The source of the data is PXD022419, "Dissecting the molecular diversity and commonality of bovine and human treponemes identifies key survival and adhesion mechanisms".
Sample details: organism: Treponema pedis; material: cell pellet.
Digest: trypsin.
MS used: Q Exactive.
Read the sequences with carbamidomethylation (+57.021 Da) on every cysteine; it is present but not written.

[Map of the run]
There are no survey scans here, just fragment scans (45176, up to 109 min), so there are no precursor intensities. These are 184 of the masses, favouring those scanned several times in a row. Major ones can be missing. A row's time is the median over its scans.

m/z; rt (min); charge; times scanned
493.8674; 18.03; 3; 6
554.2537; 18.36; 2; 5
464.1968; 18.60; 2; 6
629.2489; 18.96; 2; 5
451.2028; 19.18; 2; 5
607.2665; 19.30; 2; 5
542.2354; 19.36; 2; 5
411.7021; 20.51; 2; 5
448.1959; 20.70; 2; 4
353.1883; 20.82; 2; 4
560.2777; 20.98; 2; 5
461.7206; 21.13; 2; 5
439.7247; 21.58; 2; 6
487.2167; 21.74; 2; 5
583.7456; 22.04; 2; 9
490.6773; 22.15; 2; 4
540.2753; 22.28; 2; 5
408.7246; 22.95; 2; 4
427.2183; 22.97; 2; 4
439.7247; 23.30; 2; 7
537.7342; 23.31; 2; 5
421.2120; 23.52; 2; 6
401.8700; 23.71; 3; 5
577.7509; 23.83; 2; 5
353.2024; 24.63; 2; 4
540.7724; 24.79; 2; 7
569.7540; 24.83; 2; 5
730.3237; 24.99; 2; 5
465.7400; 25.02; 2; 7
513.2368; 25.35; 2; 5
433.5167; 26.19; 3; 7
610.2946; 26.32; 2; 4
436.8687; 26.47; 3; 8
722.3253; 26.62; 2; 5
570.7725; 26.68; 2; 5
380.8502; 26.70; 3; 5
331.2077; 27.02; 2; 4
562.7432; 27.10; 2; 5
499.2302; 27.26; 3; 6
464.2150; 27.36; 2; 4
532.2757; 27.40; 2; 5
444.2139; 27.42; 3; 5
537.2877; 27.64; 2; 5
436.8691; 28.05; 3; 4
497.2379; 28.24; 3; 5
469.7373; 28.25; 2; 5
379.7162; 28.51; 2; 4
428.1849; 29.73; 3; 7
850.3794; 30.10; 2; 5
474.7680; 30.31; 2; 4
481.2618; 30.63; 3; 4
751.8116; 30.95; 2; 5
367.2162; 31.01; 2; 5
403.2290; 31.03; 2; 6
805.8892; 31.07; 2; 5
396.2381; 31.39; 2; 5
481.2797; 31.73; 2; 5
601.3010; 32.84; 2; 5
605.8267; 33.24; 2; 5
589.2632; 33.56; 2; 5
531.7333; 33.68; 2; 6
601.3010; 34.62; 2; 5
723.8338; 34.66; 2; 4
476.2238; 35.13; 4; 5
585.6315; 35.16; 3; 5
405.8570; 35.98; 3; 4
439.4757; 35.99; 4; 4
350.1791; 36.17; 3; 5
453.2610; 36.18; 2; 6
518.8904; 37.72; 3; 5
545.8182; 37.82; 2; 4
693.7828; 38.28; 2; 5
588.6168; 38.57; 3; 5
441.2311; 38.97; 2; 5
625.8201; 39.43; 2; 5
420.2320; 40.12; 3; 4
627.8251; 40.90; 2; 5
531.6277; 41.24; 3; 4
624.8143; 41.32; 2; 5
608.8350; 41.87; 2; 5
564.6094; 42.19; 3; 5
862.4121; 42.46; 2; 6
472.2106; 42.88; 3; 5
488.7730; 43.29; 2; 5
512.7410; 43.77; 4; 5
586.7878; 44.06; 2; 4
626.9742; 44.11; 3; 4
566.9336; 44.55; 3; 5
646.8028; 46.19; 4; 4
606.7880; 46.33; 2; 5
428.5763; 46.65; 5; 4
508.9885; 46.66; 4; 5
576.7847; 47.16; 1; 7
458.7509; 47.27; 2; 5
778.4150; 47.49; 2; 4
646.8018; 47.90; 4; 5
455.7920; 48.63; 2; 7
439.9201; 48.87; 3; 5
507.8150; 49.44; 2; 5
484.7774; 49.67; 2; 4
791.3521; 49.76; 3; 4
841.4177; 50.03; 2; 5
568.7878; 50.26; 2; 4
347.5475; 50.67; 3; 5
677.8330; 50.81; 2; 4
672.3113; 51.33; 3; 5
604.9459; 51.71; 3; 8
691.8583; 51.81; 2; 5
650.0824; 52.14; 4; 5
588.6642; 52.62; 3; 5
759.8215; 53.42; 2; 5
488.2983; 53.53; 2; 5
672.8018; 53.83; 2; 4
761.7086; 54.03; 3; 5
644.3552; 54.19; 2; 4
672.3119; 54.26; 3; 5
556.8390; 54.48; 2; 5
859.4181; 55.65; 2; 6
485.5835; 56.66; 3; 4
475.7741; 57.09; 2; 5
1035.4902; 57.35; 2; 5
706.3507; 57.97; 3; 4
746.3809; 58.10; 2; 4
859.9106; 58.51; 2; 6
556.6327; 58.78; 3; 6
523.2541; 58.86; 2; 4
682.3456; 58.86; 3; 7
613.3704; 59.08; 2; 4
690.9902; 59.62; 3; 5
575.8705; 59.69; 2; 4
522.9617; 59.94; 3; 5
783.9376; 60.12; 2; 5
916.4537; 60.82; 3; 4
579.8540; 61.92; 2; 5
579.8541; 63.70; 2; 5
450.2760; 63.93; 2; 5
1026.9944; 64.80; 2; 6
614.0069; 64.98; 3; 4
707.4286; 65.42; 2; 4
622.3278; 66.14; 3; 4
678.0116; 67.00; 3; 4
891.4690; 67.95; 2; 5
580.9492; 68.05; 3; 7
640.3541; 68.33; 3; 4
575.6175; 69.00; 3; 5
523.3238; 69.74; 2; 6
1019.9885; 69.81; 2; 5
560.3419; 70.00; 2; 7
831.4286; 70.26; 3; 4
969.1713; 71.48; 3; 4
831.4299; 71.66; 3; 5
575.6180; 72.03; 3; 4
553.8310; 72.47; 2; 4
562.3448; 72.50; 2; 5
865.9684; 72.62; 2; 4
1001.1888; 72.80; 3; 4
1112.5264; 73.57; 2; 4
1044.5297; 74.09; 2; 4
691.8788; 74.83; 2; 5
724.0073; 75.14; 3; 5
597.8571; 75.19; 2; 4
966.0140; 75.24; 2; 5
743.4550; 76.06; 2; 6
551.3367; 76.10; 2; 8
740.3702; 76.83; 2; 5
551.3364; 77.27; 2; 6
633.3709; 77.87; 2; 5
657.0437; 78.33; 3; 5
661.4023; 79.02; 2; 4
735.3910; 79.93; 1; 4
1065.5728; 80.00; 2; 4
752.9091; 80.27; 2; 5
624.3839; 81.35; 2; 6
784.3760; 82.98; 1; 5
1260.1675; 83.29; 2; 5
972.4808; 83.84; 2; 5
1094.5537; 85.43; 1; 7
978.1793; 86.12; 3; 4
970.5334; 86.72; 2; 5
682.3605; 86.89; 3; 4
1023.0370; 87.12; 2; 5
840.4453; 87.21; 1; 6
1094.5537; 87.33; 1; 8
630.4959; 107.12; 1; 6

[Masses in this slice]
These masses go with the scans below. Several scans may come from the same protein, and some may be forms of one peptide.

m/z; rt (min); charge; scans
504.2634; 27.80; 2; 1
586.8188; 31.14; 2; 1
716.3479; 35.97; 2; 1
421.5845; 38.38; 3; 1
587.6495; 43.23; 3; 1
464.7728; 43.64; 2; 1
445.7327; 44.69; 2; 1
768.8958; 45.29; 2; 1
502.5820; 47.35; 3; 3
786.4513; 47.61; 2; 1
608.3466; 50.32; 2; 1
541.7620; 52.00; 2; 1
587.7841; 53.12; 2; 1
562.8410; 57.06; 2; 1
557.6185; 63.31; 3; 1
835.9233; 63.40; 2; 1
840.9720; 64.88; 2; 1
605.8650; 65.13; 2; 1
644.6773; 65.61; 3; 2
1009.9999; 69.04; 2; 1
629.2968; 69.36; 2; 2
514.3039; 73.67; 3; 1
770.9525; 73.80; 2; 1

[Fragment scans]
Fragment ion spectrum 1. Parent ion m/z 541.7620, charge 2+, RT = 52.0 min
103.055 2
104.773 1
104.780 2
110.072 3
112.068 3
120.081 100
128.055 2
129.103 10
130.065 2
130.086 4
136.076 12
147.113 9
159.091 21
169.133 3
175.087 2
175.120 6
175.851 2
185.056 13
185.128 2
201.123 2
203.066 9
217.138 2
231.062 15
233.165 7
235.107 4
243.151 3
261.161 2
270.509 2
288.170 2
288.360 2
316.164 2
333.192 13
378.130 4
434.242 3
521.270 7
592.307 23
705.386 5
Matched peaks:
- y1, 147.11
- y2, 333.19
- y3, 434.24
- y4, 521.27
- y5, 592.31
- y6, 705.39
- b2, 231.06
- b3, 378.13
- y1-H2O, 129.10
- y1-NH3, 130.09
- y2-NH3, 316.16
- a2, 203.07
- int LA, 185.13
- int FL-CO, 233.17
- int FL, 261.16
- Imm-F, 120.08
- Imm-W, 159.09
ID: DDFLASTWK (very strong)
Source protein: Carboxylesterase (TPE_0784, S5ZT34, Treponema pedis)

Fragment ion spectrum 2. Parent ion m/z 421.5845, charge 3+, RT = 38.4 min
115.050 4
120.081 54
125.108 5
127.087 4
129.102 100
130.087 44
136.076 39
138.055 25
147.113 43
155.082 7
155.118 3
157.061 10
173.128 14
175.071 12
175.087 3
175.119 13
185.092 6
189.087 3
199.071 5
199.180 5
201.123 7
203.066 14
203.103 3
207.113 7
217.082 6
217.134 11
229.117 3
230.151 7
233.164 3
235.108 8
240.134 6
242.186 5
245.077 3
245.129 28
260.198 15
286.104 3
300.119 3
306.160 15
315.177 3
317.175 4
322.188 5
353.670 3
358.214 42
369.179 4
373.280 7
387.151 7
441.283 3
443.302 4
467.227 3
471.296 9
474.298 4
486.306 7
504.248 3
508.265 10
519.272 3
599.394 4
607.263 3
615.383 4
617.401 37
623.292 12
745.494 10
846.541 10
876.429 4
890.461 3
Matched peaks:
- y1, 147.11
- y2, 260.20
- y3, 373.28
- y5, 617.40
- y6, 745.49
- y7, 846.54
- y8(2+), 474.30
- b2, 201.12
- b8, 890.46
- y1-H2O, 129.10
- y1-NH3, 130.09
- y2-H2O, 242.19
- a2, 173.13
- int PFL, 358.21
- int PFLL, 471.30
- int KPFL, 486.31
- Imm-F, 120.08
ID: LSDTTKPFLLK (very strong)
Source protein: Carboxylesterase (TPE_0784, S5ZT34, Treponema pedis)

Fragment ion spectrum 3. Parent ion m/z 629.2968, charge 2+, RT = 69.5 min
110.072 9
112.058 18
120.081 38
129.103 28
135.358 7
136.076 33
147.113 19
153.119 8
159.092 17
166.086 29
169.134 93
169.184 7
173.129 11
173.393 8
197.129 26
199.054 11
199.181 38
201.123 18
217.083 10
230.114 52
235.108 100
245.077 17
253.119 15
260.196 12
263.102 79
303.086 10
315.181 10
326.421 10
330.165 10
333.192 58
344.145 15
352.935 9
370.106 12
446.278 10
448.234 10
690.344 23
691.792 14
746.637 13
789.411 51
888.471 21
Matched peaks: none made
ID: no reliable match

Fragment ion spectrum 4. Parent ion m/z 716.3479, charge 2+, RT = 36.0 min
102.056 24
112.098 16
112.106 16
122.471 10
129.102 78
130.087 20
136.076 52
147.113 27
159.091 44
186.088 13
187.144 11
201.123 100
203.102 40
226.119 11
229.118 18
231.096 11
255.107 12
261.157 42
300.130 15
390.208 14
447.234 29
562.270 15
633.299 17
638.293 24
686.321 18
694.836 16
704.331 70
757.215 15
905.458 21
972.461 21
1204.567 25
Matched peaks:
- y1, 147.11
- y2, 261.16
- y3, 447.23
- y4, 562.27
- y5, 633.30
- y6, 704.33
- b2, 229.12
- y1-H2O, 129.10
- y1-NH3, 130.09
- y6-H2O, 686.32
- a2, 201.12
- int GQ, 186.09
- int GGGQ, 300.13
- Imm-E, 102.06
- Imm-W, 159.09
ID: VEGGGQSLAADWNK (very strong)
Source protein: Ig-like domain-containing protein (TPE_0370, S6A2Q0, Treponema pedis)

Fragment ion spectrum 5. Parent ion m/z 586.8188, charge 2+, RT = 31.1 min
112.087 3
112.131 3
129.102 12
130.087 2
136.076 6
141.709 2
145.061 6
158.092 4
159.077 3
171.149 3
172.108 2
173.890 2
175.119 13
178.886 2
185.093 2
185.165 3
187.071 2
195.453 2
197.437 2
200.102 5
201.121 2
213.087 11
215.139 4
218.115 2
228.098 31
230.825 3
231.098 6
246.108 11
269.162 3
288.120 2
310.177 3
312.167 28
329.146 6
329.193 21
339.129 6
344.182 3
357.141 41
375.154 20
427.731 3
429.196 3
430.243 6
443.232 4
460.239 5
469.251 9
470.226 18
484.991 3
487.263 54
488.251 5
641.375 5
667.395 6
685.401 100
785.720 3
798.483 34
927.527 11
Matched peaks:
- y1, 175.12
- y3, 329.19
- y4, 430.24
- y5, 487.26
- y7, 685.40
- y8, 798.48
- y9, 927.53
- b2, 145.06
- b3, 246.11
- b4, 375.15
- y1-NH3, 158.09
- y3-NH3, 312.17
- y5-H2O, 469.25
- y7-H2O, 667.40
- b3-H2O, 228.10
- b4-H2O, 357.14
- b5-H2O, 470.23
- a3, 218.12
- int GT, 159.08
- int TE-H2O, 213.09
- int TE, 231.10
- int GTE, 288.12
- int TEI, 344.18
- Imm-R-NH3, 112.09
ID: SGTEIVVGTPGR (very strong)
Source protein: DEAD/DEAH box helicase (TPE_2131, S5ZW85, Treponema pedis)

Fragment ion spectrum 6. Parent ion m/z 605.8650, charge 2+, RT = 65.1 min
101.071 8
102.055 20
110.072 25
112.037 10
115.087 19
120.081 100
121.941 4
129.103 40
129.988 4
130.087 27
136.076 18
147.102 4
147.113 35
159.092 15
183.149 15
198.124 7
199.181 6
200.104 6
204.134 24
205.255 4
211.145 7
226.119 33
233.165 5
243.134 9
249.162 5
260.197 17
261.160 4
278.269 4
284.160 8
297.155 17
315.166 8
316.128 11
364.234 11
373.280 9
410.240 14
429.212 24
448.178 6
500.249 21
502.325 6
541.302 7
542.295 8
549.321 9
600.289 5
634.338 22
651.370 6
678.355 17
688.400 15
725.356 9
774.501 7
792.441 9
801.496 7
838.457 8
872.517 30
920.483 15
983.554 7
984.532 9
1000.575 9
Matched peaks:
- y1, 147.11
- y2, 260.20
- y3, 373.28
- y4, 502.33
- y5, 688.40
- y6, 801.50
- y7, 872.52
- y8, 1000.58
- y9(2+), 549.32
- b2, 211.15
- b4, 410.24
- b7, 838.46
- y1-H2O, 129.10
- y1-NH3, 130.09
- y8-NH3, 983.55
- a2, 183.15
- int PQA, 297.16
- int IWE, 429.21
- int AIWE, 500.25
- int IWEL, 542.30
- Imm-Q, 101.07
- Imm-E, 102.06
- Imm-W, 159.09
ID: LPQAIWELIK (very strong)
Source protein: Protein translocase subunit SecY (secY, S5ZR08, Treponema pedis)
Probably co-isolated: IIHGEGALEFLSTLEGK (3+, m/z 605.33): y2 204.13, b3 364.23, y6 634.34, b7 678.36, b9 920.48

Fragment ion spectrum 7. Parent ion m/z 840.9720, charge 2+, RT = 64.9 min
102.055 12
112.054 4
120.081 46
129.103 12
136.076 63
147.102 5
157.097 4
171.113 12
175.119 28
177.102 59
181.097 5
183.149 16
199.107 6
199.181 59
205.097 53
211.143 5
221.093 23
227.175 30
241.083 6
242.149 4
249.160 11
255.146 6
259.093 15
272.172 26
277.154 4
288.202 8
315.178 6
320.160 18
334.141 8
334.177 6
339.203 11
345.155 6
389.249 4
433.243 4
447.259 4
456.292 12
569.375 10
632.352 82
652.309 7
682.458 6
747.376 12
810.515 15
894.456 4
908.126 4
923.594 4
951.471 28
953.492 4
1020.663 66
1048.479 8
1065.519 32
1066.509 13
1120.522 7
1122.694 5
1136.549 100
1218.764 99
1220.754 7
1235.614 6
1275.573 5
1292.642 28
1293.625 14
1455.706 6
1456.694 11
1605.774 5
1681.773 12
Matched peaks:
- y1, 175.12
- y2, 272.17
- y4, 456.29
- y5, 569.38
- y6, 682.46
- y7, 810.52
- y8, 923.59
- y9, 1020.66
- y11, 1218.76
- b2, 205.10
- b3, 334.14
- y2-NH3, 255.15
- a2, 177.10
- int PIQ, 339.20
- Imm-E, 102.06
- Imm-F, 120.08
ID: GFEEPTPIQILAIPR (very strong)
Source protein: DEAD/DEAH box helicase (TPE_2131, S5ZW85, Treponema pedis)

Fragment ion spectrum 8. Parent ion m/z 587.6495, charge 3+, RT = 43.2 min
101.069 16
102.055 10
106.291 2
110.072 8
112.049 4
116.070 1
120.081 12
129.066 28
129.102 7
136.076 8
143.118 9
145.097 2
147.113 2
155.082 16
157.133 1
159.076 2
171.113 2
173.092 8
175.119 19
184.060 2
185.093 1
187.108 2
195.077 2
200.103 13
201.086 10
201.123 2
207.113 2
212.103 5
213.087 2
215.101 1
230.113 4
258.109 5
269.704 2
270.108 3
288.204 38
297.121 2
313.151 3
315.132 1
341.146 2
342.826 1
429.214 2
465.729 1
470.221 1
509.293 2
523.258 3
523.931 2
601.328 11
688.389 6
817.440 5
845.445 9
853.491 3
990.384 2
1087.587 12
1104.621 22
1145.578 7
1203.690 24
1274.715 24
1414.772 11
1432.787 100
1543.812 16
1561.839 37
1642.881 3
Matched peaks:
- y1, 175.12
- y2, 288.20
- y5, 601.33
- y8(2+), 509.29
- y9, 1104.62
- y10, 1203.69
- y11, 1274.72
- y12(2+), 688.39
- y13, 1432.79
- y14, 1561.84
- y16(2+), 845.45
- b2, 129.07
- b3, 200.10
- y7-NH3, 853.49
- y9-NH3, 1087.59
- y13-H2O, 1414.77
- y14-H2O, 1543.81
- a2, 101.07
- int AV-CO, 143.12
- int TA-CO, 145.10
- int TA-H2O, 155.08
- int GT, 159.08
- int AV, 171.11
- int TA, 173.09
- int PS, 185.09
- int VS, 187.11
- int AE, 201.09
- int GTA-H2O, 212.10
- int GTA, 230.11
- int GAE, 258.11
- int GAEG, 315.13
- Imm-E, 102.06
- Imm-F, 120.08
ID: AGAEGTAVSFIRPSEIR (very strong)
Source protein: DEAD/DEAH box helicase (TPE_2131, S5ZW85, Treponema pedis)

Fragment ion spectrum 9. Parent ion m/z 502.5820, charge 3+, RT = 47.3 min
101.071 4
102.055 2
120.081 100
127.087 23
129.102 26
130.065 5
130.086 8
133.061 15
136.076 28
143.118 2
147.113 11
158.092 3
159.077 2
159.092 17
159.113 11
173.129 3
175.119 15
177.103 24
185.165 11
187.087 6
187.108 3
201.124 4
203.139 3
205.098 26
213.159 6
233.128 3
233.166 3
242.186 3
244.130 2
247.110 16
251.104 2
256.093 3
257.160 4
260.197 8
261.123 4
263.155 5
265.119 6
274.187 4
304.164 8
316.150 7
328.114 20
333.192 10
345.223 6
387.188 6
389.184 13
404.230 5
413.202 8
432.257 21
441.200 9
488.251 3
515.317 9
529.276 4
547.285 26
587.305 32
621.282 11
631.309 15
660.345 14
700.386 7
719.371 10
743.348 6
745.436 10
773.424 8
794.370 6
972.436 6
Matched peaks:
- y1, 175.12
- y2, 274.19
- y3, 345.22
- y5, 547.29
- y7, 719.37
- y2-NH3, 257.16
- y5-H2O, 529.28
- a2, 158.09
- Imm-E, 102.06
ID: ANNRTETTASDAVR (strong)
Source protein: Ig-like domain-containing protein (TPE_0370, S6A2Q0, Treponema pedis)

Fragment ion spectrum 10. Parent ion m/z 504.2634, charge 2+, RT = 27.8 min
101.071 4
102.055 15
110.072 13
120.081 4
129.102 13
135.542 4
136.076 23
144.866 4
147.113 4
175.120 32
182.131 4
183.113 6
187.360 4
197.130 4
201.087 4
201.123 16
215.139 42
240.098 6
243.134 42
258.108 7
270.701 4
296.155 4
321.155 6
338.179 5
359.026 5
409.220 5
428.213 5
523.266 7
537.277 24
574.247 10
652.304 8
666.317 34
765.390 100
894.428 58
Matched peaks:
- y1, 175.12
- y2, 338.18
- y3, 409.22
- y4, 537.28
- y5, 666.32
- y6, 765.39
- y7, 894.43
- b2, 243.13
- y2-NH3, 321.16
- a2, 215.14
- int EQ-H2O, 240.10
- int EQ, 258.11
- int VEQA, 428.21
- Imm-Q, 101.07
- Imm-E, 102.06
- Imm-Y, 136.08
ID: IEVEQAYR (very strong)
Source protein: Ig-like domain-containing protein (TPE_0370, S6A2Q0, Treponema pedis)

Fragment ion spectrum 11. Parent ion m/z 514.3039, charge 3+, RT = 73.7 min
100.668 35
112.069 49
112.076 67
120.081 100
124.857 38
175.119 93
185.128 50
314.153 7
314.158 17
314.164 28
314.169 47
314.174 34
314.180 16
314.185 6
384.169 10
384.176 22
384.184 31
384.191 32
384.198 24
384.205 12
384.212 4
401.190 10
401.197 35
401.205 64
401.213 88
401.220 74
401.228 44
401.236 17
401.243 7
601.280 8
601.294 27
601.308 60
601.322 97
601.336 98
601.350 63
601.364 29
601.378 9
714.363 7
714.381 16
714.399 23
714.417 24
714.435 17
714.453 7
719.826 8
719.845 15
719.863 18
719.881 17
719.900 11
Matched peaks:
- y1, 175.12
- y3, 401.21
- y5, 601.34
- y6, 714.42
- b2, 185.13
- b3, 314.17
- b7, 714.40
- y3-NH3, 384.19
- int LLSS, 401.24
ID: LAELLSSLLSIPER (very strong)
Source protein: DEAD/DEAH box helicase (TPE_2131, S5ZW85, Treponema pedis)

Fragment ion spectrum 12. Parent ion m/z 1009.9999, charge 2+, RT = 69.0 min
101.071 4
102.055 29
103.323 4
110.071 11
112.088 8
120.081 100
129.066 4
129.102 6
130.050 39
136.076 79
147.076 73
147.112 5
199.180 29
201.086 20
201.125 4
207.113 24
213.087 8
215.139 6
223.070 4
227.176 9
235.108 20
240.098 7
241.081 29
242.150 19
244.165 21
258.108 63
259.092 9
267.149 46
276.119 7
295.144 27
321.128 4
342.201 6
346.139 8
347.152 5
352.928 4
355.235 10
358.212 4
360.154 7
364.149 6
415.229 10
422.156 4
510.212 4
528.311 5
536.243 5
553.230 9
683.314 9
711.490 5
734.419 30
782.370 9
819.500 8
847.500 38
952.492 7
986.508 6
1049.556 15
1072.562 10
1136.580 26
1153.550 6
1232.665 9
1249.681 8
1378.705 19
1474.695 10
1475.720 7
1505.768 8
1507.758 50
Matched peaks:
- y1, 147.11
- y4, 536.24
- y5, 683.31
- y8, 952.49
- b2, 227.18
- b3, 342.20
- y1-H2O, 129.10
- y3-H2O, 358.21
- a2, 199.18
- Imm-Q, 101.07
- Imm-E, 102.06
- Imm-F, 120.08
- Imm-Y, 136.08
ID: LIDTAENFYGLVFCQTK (weak); alternatively LIDTTPDFYGLVFCQTK at M+1 (very weak)
Source protein: RNA helicase (HMPREF9195_00516, A0AA87NNH3, Treponema medium), if the peptide is right

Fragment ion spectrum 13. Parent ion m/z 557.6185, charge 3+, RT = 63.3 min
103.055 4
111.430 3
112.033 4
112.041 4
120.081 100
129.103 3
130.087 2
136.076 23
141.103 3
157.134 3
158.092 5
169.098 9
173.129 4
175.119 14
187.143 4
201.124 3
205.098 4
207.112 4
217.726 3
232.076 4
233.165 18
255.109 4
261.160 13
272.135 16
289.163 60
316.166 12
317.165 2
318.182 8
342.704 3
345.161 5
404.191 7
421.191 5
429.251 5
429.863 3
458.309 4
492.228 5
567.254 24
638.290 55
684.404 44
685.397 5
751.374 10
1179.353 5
Matched peaks:
- y1, 175.12
- y2, 289.16
- y3, 404.19
- y4, 567.25
- y5, 638.29
- y6, 751.37
- b2, 261.16
- y1-NH3, 158.09
- y2-NH3, 272.14
- a2, 233.17
- int AP-CO, 141.10
- int AP, 169.10
- int CA, 232.08
- int PAF, 316.17
- int LCA, 345.16
- int FLC, 421.19
- int PAFI, 429.25
- int FLCA, 492.23
- Imm-F, 120.08
- Imm-Y, 136.08
ID: IFLCAPAFIAYDNR (very strong)
Source protein: Carboxylesterase (TPE_0784, S5ZT34, Treponema pedis)

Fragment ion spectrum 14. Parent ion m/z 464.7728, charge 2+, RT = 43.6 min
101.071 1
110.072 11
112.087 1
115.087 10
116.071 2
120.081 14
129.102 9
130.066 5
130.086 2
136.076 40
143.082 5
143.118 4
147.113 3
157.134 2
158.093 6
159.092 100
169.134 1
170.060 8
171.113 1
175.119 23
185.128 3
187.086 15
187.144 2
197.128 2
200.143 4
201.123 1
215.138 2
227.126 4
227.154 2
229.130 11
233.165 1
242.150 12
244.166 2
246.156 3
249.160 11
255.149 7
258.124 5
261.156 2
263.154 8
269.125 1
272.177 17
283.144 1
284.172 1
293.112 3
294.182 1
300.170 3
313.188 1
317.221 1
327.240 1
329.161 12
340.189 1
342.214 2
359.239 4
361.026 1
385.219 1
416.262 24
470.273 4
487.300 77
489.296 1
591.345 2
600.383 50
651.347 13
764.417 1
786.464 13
Matched peaks:
- y1, 175.12
- y2, 246.16
- y3, 359.24
- y4, 416.26
- y5, 487.30
- y6, 600.38
- y7, 786.46
- b2, 143.08
- b3, 329.16
- y1-NH3, 158.09
- y2-NH3, 229.13
- y3-NH3, 342.21
- y5-NH3, 470.27
- y7-NH3(2+), 385.22
- a2, 115.09
- int GI-CO, 143.12
- int IA-CO, 157.13
- int GI, 171.11
- int IA, 185.13
- int IAG, 242.15
- int AW, 258.12
- int WI-CO, 272.18
- int WI, 300.17
- int AGIA, 313.19
- Imm-R-NH3, 112.09
- Imm-W, 159.09
ID: AAWIAGIAR (very strong)
Source protein: Protein translocase subunit SecY (secY, S5ZR08, Treponema pedis)

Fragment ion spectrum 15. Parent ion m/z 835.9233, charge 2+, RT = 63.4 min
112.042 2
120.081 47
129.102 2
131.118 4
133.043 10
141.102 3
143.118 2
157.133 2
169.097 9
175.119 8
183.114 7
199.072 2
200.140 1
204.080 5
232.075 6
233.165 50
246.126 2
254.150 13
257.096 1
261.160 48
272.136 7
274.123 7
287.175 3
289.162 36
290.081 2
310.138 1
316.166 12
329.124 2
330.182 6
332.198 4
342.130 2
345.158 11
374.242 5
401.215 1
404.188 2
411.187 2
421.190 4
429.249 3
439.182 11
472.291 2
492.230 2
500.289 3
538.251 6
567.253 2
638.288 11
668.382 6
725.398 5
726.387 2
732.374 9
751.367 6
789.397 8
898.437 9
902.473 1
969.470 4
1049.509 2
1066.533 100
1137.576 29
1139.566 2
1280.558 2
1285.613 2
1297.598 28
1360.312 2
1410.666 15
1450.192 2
The same neutral mass as scan 13, in a different charge state and at about the same time. Recurring here: scan 13's b2, y1, y2, y3, y4, y5 and y6.
Matched peaks:
- y1, 175.12
- y2, 289.16
- y3, 404.19
- y4, 567.25
- y5, 638.29
- y6, 751.37
- y7, 898.44
- y8, 969.47
- y9, 1066.53
- y10, 1137.58
- y11, 1297.60
- y12, 1410.67
- b2, 261.16
- b3, 374.24
- y2-NH3, 272.14
- y9-NH3, 1049.51
- y11-NH3, 1280.56
- b8-H2O, 902.47
- a2, 233.17
- int AP-CO, 141.10
- int AP, 169.10
- int CA-CO, 204.08
- int CA, 232.08
- int LC-CO, 246.13
- int LC, 274.12
- int PAF, 316.17
- int AFI, 332.20
- int LCA, 345.16
- int FLC, 421.19
- int PAFI, 429.25
- int FLCA, 492.23
- int PAFIA, 500.29
- Imm-F, 120.08
- Imm-C(cam), 133.04
ID: IFLCAPAFIAYDNR (very strong)
Source protein: Carboxylesterase (TPE_0784, S5ZT34, Treponema pedis)

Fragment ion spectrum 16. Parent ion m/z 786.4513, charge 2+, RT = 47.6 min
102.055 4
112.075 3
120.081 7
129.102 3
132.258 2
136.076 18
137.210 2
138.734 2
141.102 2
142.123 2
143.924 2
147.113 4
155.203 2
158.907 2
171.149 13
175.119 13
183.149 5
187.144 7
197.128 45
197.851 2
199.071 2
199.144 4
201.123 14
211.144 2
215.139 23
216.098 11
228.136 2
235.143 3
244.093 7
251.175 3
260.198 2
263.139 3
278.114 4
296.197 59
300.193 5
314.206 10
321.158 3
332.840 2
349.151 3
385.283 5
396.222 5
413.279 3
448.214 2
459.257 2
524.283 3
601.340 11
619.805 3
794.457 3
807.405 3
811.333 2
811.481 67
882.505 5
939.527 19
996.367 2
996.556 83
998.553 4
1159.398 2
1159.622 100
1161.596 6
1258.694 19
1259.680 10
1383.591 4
Matched peaks:
- y1, 175.12
- y5, 601.34
- y7, 811.48
- y8, 882.51
- y9, 939.53
- y10, 996.56
- y11, 1159.62
- y12, 1258.69
- b2, 215.14
- b3, 314.21
- b4, 413.28
- y7-NH3, 794.46
- b2-H2O, 197.13
- b3-H2O, 296.20
- a2, 187.14
- a4, 385.28
- int VV-CO, 171.15
- int PI-CO, 183.15
- int VV, 199.14
- int TV, 201.12
- int PI, 211.14
- int VY-CO, 235.14
- int VY, 263.14
- int YGG, 278.11
- int TVV, 300.19
- int YGGA, 349.15
- int PIGQ, 396.22
- int PIGQQ, 524.28
- Imm-Y, 136.08
ID: ITVVYGGAPIGQQLR (very strong)
Source protein: DEAD/DEAH box helicase (TPE_2131, S5ZW85, Treponema pedis)

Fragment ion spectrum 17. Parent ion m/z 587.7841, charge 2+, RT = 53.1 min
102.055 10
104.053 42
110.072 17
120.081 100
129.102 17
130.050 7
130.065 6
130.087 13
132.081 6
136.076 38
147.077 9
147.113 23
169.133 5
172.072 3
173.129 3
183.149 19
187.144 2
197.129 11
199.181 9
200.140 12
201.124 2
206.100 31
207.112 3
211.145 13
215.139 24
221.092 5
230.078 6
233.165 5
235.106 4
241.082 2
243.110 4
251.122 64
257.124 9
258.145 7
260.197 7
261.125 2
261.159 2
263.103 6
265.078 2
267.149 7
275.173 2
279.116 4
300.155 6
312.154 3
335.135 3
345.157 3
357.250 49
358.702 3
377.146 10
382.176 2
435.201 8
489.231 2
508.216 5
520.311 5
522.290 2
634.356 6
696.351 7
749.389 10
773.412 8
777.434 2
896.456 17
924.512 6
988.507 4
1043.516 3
Matched peaks:
- y1, 147.11
- y2, 260.20
- y3, 357.25
- y4, 520.31
- y5, 634.36
- y6, 749.39
- y7, 896.46
- y8, 1043.52
- b2, 279.12
- y1-H2O, 129.10
- y1-NH3, 130.09
- a2, 251.12
- int PI-CO, 183.15
- int PI, 211.15
- int DN, 230.08
- int FD-CO, 235.11
- int YP, 261.13
- int FD, 263.10
- int FDN, 377.15
- Imm-M, 104.05
- Imm-F, 120.08
- Imm-Y, 136.08
ID: MFFDNYPIK (very strong)
Source protein: Carboxylesterase (TPE_0784, S5ZT34, Treponema pedis)

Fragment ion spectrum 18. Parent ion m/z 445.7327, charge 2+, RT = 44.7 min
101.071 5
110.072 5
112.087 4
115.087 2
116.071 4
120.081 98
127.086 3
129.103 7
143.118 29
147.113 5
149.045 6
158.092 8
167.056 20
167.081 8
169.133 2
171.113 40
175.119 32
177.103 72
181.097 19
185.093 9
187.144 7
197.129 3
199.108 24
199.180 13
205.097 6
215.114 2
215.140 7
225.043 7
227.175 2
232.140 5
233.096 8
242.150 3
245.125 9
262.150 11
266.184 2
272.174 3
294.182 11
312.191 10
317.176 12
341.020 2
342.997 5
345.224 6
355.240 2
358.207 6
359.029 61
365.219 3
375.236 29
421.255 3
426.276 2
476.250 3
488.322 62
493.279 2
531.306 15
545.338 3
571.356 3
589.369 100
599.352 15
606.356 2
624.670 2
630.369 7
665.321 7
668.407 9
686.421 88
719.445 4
Matched peaks:
- y1, 175.12
- y2, 232.14
- y3, 345.22
- y4, 531.31
- y5, 630.37
- y1-NH3, 158.09
- y2-NH3, 215.11
- a2, 233.10
- Imm-R-NH3, 112.09
ID: EMVWLGR (strong)
Source protein: Carboxylesterase (TPE_0784, S5ZT34, Treponema pedis)
Probably co-isolated: AVLLQAFK (2+, m/z 445.28): y1 147.11, b2 171.11, y2 294.18, y3 365.22, y4 493.28, y5 606.36, y6 719.45

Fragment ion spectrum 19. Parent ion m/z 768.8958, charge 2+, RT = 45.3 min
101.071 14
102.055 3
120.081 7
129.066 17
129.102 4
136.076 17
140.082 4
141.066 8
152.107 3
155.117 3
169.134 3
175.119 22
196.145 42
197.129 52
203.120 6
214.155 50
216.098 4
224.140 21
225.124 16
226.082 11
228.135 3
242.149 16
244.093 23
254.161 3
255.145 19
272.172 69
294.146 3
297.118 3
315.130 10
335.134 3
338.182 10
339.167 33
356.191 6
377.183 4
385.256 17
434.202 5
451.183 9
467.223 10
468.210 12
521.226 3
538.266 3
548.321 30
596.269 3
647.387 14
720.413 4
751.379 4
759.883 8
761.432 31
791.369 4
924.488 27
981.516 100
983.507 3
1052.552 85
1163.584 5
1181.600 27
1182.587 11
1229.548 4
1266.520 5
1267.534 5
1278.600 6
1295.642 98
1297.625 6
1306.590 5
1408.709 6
Matched peaks:
- y1, 175.12
- y2, 272.17
- y3, 385.26
- y4, 548.32
- y5, 647.39
- y6, 761.43
- y7, 924.49
- y8, 981.52
- y9, 1052.55
- y10, 1181.60
- y11, 1295.64
- y12, 1408.71
- b2, 242.15
- b3, 356.19
- y2-H2O, 254.16
- y2-NH3, 255.15
- y10-H2O, 1163.58
- y11-NH3, 1278.60
- b2-H2O, 224.14
- b2-NH3, 225.12
- b3-H2O, 338.18
- b3-NH3, 339.17
- b4-H2O, 467.22
- b4-NH3, 468.21
- b5-H2O, 538.27
- b6-NH3, 596.27
- a1, 101.07
- a2, 214.16
- precursor-H2O(2+), 759.88
- int AG, 129.07
- int NE-CO, 216.10
- int NE-H2O, 226.08
- int LN, 228.14
- int NE, 244.09
- int NEA-H2O, 297.12
- int NEA, 315.13
- int GYN, 335.13
- int YNV, 377.18
- int GYNV, 434.20
- Imm-E, 102.06
- Imm-Y, 136.08
ID: QLNEAGYNVYIPR (very strong)
Source protein: Carboxylesterase (TPE_0784, S5ZT34, Treponema pedis)

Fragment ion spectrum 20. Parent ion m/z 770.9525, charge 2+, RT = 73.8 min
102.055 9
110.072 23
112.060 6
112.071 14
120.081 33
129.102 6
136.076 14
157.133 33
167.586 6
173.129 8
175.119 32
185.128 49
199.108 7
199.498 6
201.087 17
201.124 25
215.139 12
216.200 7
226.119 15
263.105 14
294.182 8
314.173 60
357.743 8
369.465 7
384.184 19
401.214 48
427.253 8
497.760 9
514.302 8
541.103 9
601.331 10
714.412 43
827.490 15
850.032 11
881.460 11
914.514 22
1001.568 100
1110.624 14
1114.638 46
Same neutral mass as scan 11, at another charge and at about the same time. The peaks in common include scan 11's b2, b3, b7, y1, y3 and y5.
Matched peaks:
- y1, 175.12
- y3, 401.21
- y4, 514.30
- y5, 601.33
- y8, 914.51
- y9, 1001.57
- y10, 1114.64
- b2, 185.13
- b3, 314.17
- b4, 427.25
- b7, 714.41
- b8, 827.49
- y3-NH3, 384.18
- a2, 157.13
- int LS-CO, 173.13
- int AE, 201.09
- int LS, 201.12
- Imm-E, 102.06
ID: LAELLSSLLSIPER (very strong)
Source protein: DEAD/DEAH box helicase (TPE_2131, S5ZW85, Treponema pedis)

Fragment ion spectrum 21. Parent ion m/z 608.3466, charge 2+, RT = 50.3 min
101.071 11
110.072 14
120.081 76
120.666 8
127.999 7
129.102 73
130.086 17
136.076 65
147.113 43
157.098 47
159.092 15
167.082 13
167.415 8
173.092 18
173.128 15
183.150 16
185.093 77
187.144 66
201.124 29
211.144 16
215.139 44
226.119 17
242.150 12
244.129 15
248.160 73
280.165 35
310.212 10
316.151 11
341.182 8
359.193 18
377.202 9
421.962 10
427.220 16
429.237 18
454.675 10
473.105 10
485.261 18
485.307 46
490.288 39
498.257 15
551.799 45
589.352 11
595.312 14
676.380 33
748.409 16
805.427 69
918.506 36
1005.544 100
Matched peaks:
- y1, 147.11
- y2, 248.16
- y3, 377.20
- y4, 490.29
- y5, 589.35
- y6, 676.38
- y7, 805.43
- y8, 918.51
- y9, 1005.54
- y10(2+), 551.80
- b2, 211.14
- y1-H2O, 129.10
- y1-NH3, 130.09
- y3-H2O, 359.19
- b3-H2O, 280.17
- a2, 183.15
- int PS-CO, 157.10
- int PS-H2O, 167.08
- int SI-CO, 173.13
- int PS, 185.09
- int SI, 201.12
- int ESV, 316.15
- int PSIE, 427.22
ID: IPSIESVIETK (very strong)
Source protein: DEAD/DEAH box helicase (TPE_2131, S5ZW85, Treponema pedis)

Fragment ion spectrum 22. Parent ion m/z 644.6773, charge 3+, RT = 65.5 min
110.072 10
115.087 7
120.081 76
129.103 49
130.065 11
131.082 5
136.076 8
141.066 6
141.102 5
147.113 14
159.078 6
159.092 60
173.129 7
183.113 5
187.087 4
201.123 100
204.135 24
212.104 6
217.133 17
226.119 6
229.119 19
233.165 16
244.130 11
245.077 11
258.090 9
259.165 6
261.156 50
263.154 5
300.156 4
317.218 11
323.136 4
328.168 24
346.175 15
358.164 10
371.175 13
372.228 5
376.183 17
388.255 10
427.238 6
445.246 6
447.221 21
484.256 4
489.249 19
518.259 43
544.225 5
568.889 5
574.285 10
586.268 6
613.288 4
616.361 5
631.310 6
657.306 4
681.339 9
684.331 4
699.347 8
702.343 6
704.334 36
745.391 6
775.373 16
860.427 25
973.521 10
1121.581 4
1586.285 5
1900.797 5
Matched peaks:
- y1, 147.11
- y2, 204.14
- y3, 317.22
- y4, 388.26
- y6, 616.36
- y8, 860.43
- y9, 973.52
- b5, 586.27
- b6, 699.35
- y1-H2O, 129.10
- y13-NH3(2+), 745.39
- b6-H2O, 681.34
- int LDA, 300.16
- int PCI, 371.18
- int PCII, 484.26
- Imm-F, 120.08
ID: EKAPCIIFIDELDAIGK (moderate); alternatively EKAPCIIFIDEIDAIGK (very weak)
Source protein: ATP-dependent zinc metalloprotease FtsH (ftsH, A0AA87TEG4, Treponema medium)
Probably co-isolated: DLPFTVEGAASAAWAADNK (3+, m/z 645.32): b2 229.12, y2 261.16, y3 376.18, y4 447.22, y5 518.26, b5 574.29, y6 704.33, y7 775.37

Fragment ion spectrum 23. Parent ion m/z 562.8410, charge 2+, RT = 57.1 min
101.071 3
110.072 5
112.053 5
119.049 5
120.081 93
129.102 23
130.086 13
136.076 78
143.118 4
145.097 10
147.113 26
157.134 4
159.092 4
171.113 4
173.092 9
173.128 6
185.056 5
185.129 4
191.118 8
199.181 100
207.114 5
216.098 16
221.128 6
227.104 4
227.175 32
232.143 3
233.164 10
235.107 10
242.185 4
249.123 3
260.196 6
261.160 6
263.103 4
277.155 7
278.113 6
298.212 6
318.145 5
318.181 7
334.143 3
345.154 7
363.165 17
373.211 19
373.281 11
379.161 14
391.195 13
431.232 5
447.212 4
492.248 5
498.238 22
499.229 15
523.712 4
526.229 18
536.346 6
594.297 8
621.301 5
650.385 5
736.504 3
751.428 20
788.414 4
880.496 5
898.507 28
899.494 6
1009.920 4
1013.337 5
Matched peaks:
- y1, 147.11
- y2, 260.20
- y3, 373.28
- y4, 536.35
- y5, 650.39
- y6, 751.43
- y7, 898.51
- b2, 227.18
- y1-H2O, 129.10
- y1-NH3, 130.09
- y2-H2O, 242.19
- y7-H2O, 880.50
- a2, 199.18
- int TN, 216.10
- int FT-CO, 221.13
- int IF-CO, 233.16
- int FT, 249.12
- int IF, 261.16
- int YL, 277.16
- int NY, 278.11
- int FTN-H2O, 345.15
- int FTN, 363.17
- int TNY, 379.16
- int NYL, 391.20
- int TNYL, 492.25
- int FTNY, 526.23
- Imm-F, 120.08
- Imm-Y, 136.08
ID: IIFTNYLLK (very strong)
Source protein: Ig-like domain-containing protein (TPE_0370, S6A2Q0, Treponema pedis)

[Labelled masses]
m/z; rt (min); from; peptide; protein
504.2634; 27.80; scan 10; IEVEQAYR; Ig-like domain-containing protein (S6A2Q0)
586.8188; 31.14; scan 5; SGTEIVVGTPGR; DEAD/DEAH box helicase (S5ZW85)
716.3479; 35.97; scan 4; VEGGGQSLAADWNK; Ig-like domain-containing protein (S6A2Q0)
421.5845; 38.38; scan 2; LSDTTKPFLLK; Carboxylesterase (S5ZT34)
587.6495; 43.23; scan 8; AGAEGTAVSFIRPSEIR; DEAD/DEAH box helicase (S5ZW85)
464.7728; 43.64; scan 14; AAWIAGIAR; secY
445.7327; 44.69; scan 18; EMVWLGR; Carboxylesterase (S5ZT34)
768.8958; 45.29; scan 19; QLNEAGYNVYIPR; Carboxylesterase (S5ZT34)
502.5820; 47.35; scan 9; ANNRTETTASDAVR; Ig-like domain-containing protein (S6A2Q0)
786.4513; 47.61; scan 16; ITVVYGGAPIGQQLR; DEAD/DEAH box helicase (S5ZW85)
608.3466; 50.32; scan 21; IPSIESVIETK; DEAD/DEAH box helicase (S5ZW85)
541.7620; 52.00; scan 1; DDFLASTWK; Carboxylesterase (S5ZT34)
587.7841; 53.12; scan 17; MFFDNYPIK; Carboxylesterase (S5ZT34)
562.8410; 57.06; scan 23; IIFTNYLLK; Ig-like domain-containing protein (S6A2Q0)
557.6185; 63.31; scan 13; IFLCAPAFIAYDNR; Carboxylesterase (S5ZT34)
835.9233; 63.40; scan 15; IFLCAPAFIAYDNR; Carboxylesterase (S5ZT34)
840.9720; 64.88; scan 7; GFEEPTPIQILAIPR; DEAD/DEAH box helicase (S5ZW85)
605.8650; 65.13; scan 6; LPQAIWELIK; secY
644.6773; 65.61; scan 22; EKAPCIIFIDELDAIGK (I or L uncertain); ftsH
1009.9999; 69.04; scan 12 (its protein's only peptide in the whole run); LIDTAENFYGLVFCQTK (only a guess); RNA helicase (A0AA87NNH3), if the peptide is right (rests on one peptide)
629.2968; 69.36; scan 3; unassigned; -
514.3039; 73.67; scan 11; LAELLSSLLSIPER; DEAD/DEAH box helicase (S5ZW85)
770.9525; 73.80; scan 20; LAELLSSLLSIPER; DEAD/DEAH box helicase (S5ZW85)

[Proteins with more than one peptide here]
- Scans 1, 2, 13, 15, 17, 18 and 19: 6 peptides of Carboxylesterase (TPE_0784, S5ZT34, Treponema pedis). These scans cover residues 13-32, 52-71, 80-88 and 132-145 of its 267 residues.
- Scans 4, 9, 10 and 23: 4 peptides of Ig-like domain-containing protein (TPE_0370, S6A2Q0, Treponema pedis). These scans cover residues 521-534, 648-655, 778-791 and 837-845 of its 968 residues.
- Scans 5, 7, 8, 11, 16, 20 and 21: 6 peptides of DEAD/DEAH box helicase (TPE_2131, S5ZW85, Treponema pedis). These scans cover residues 22-36, 103-117, 121-132, 336-352, 370-380 and 480-493 of its 595 residues.
- Scans 6 and 14: 2 peptides of Protein translocase subunit SecY (secY, S5ZR08, Treponema pedis). These scans cover residues 185-194 and 286-294 of its 432 residues.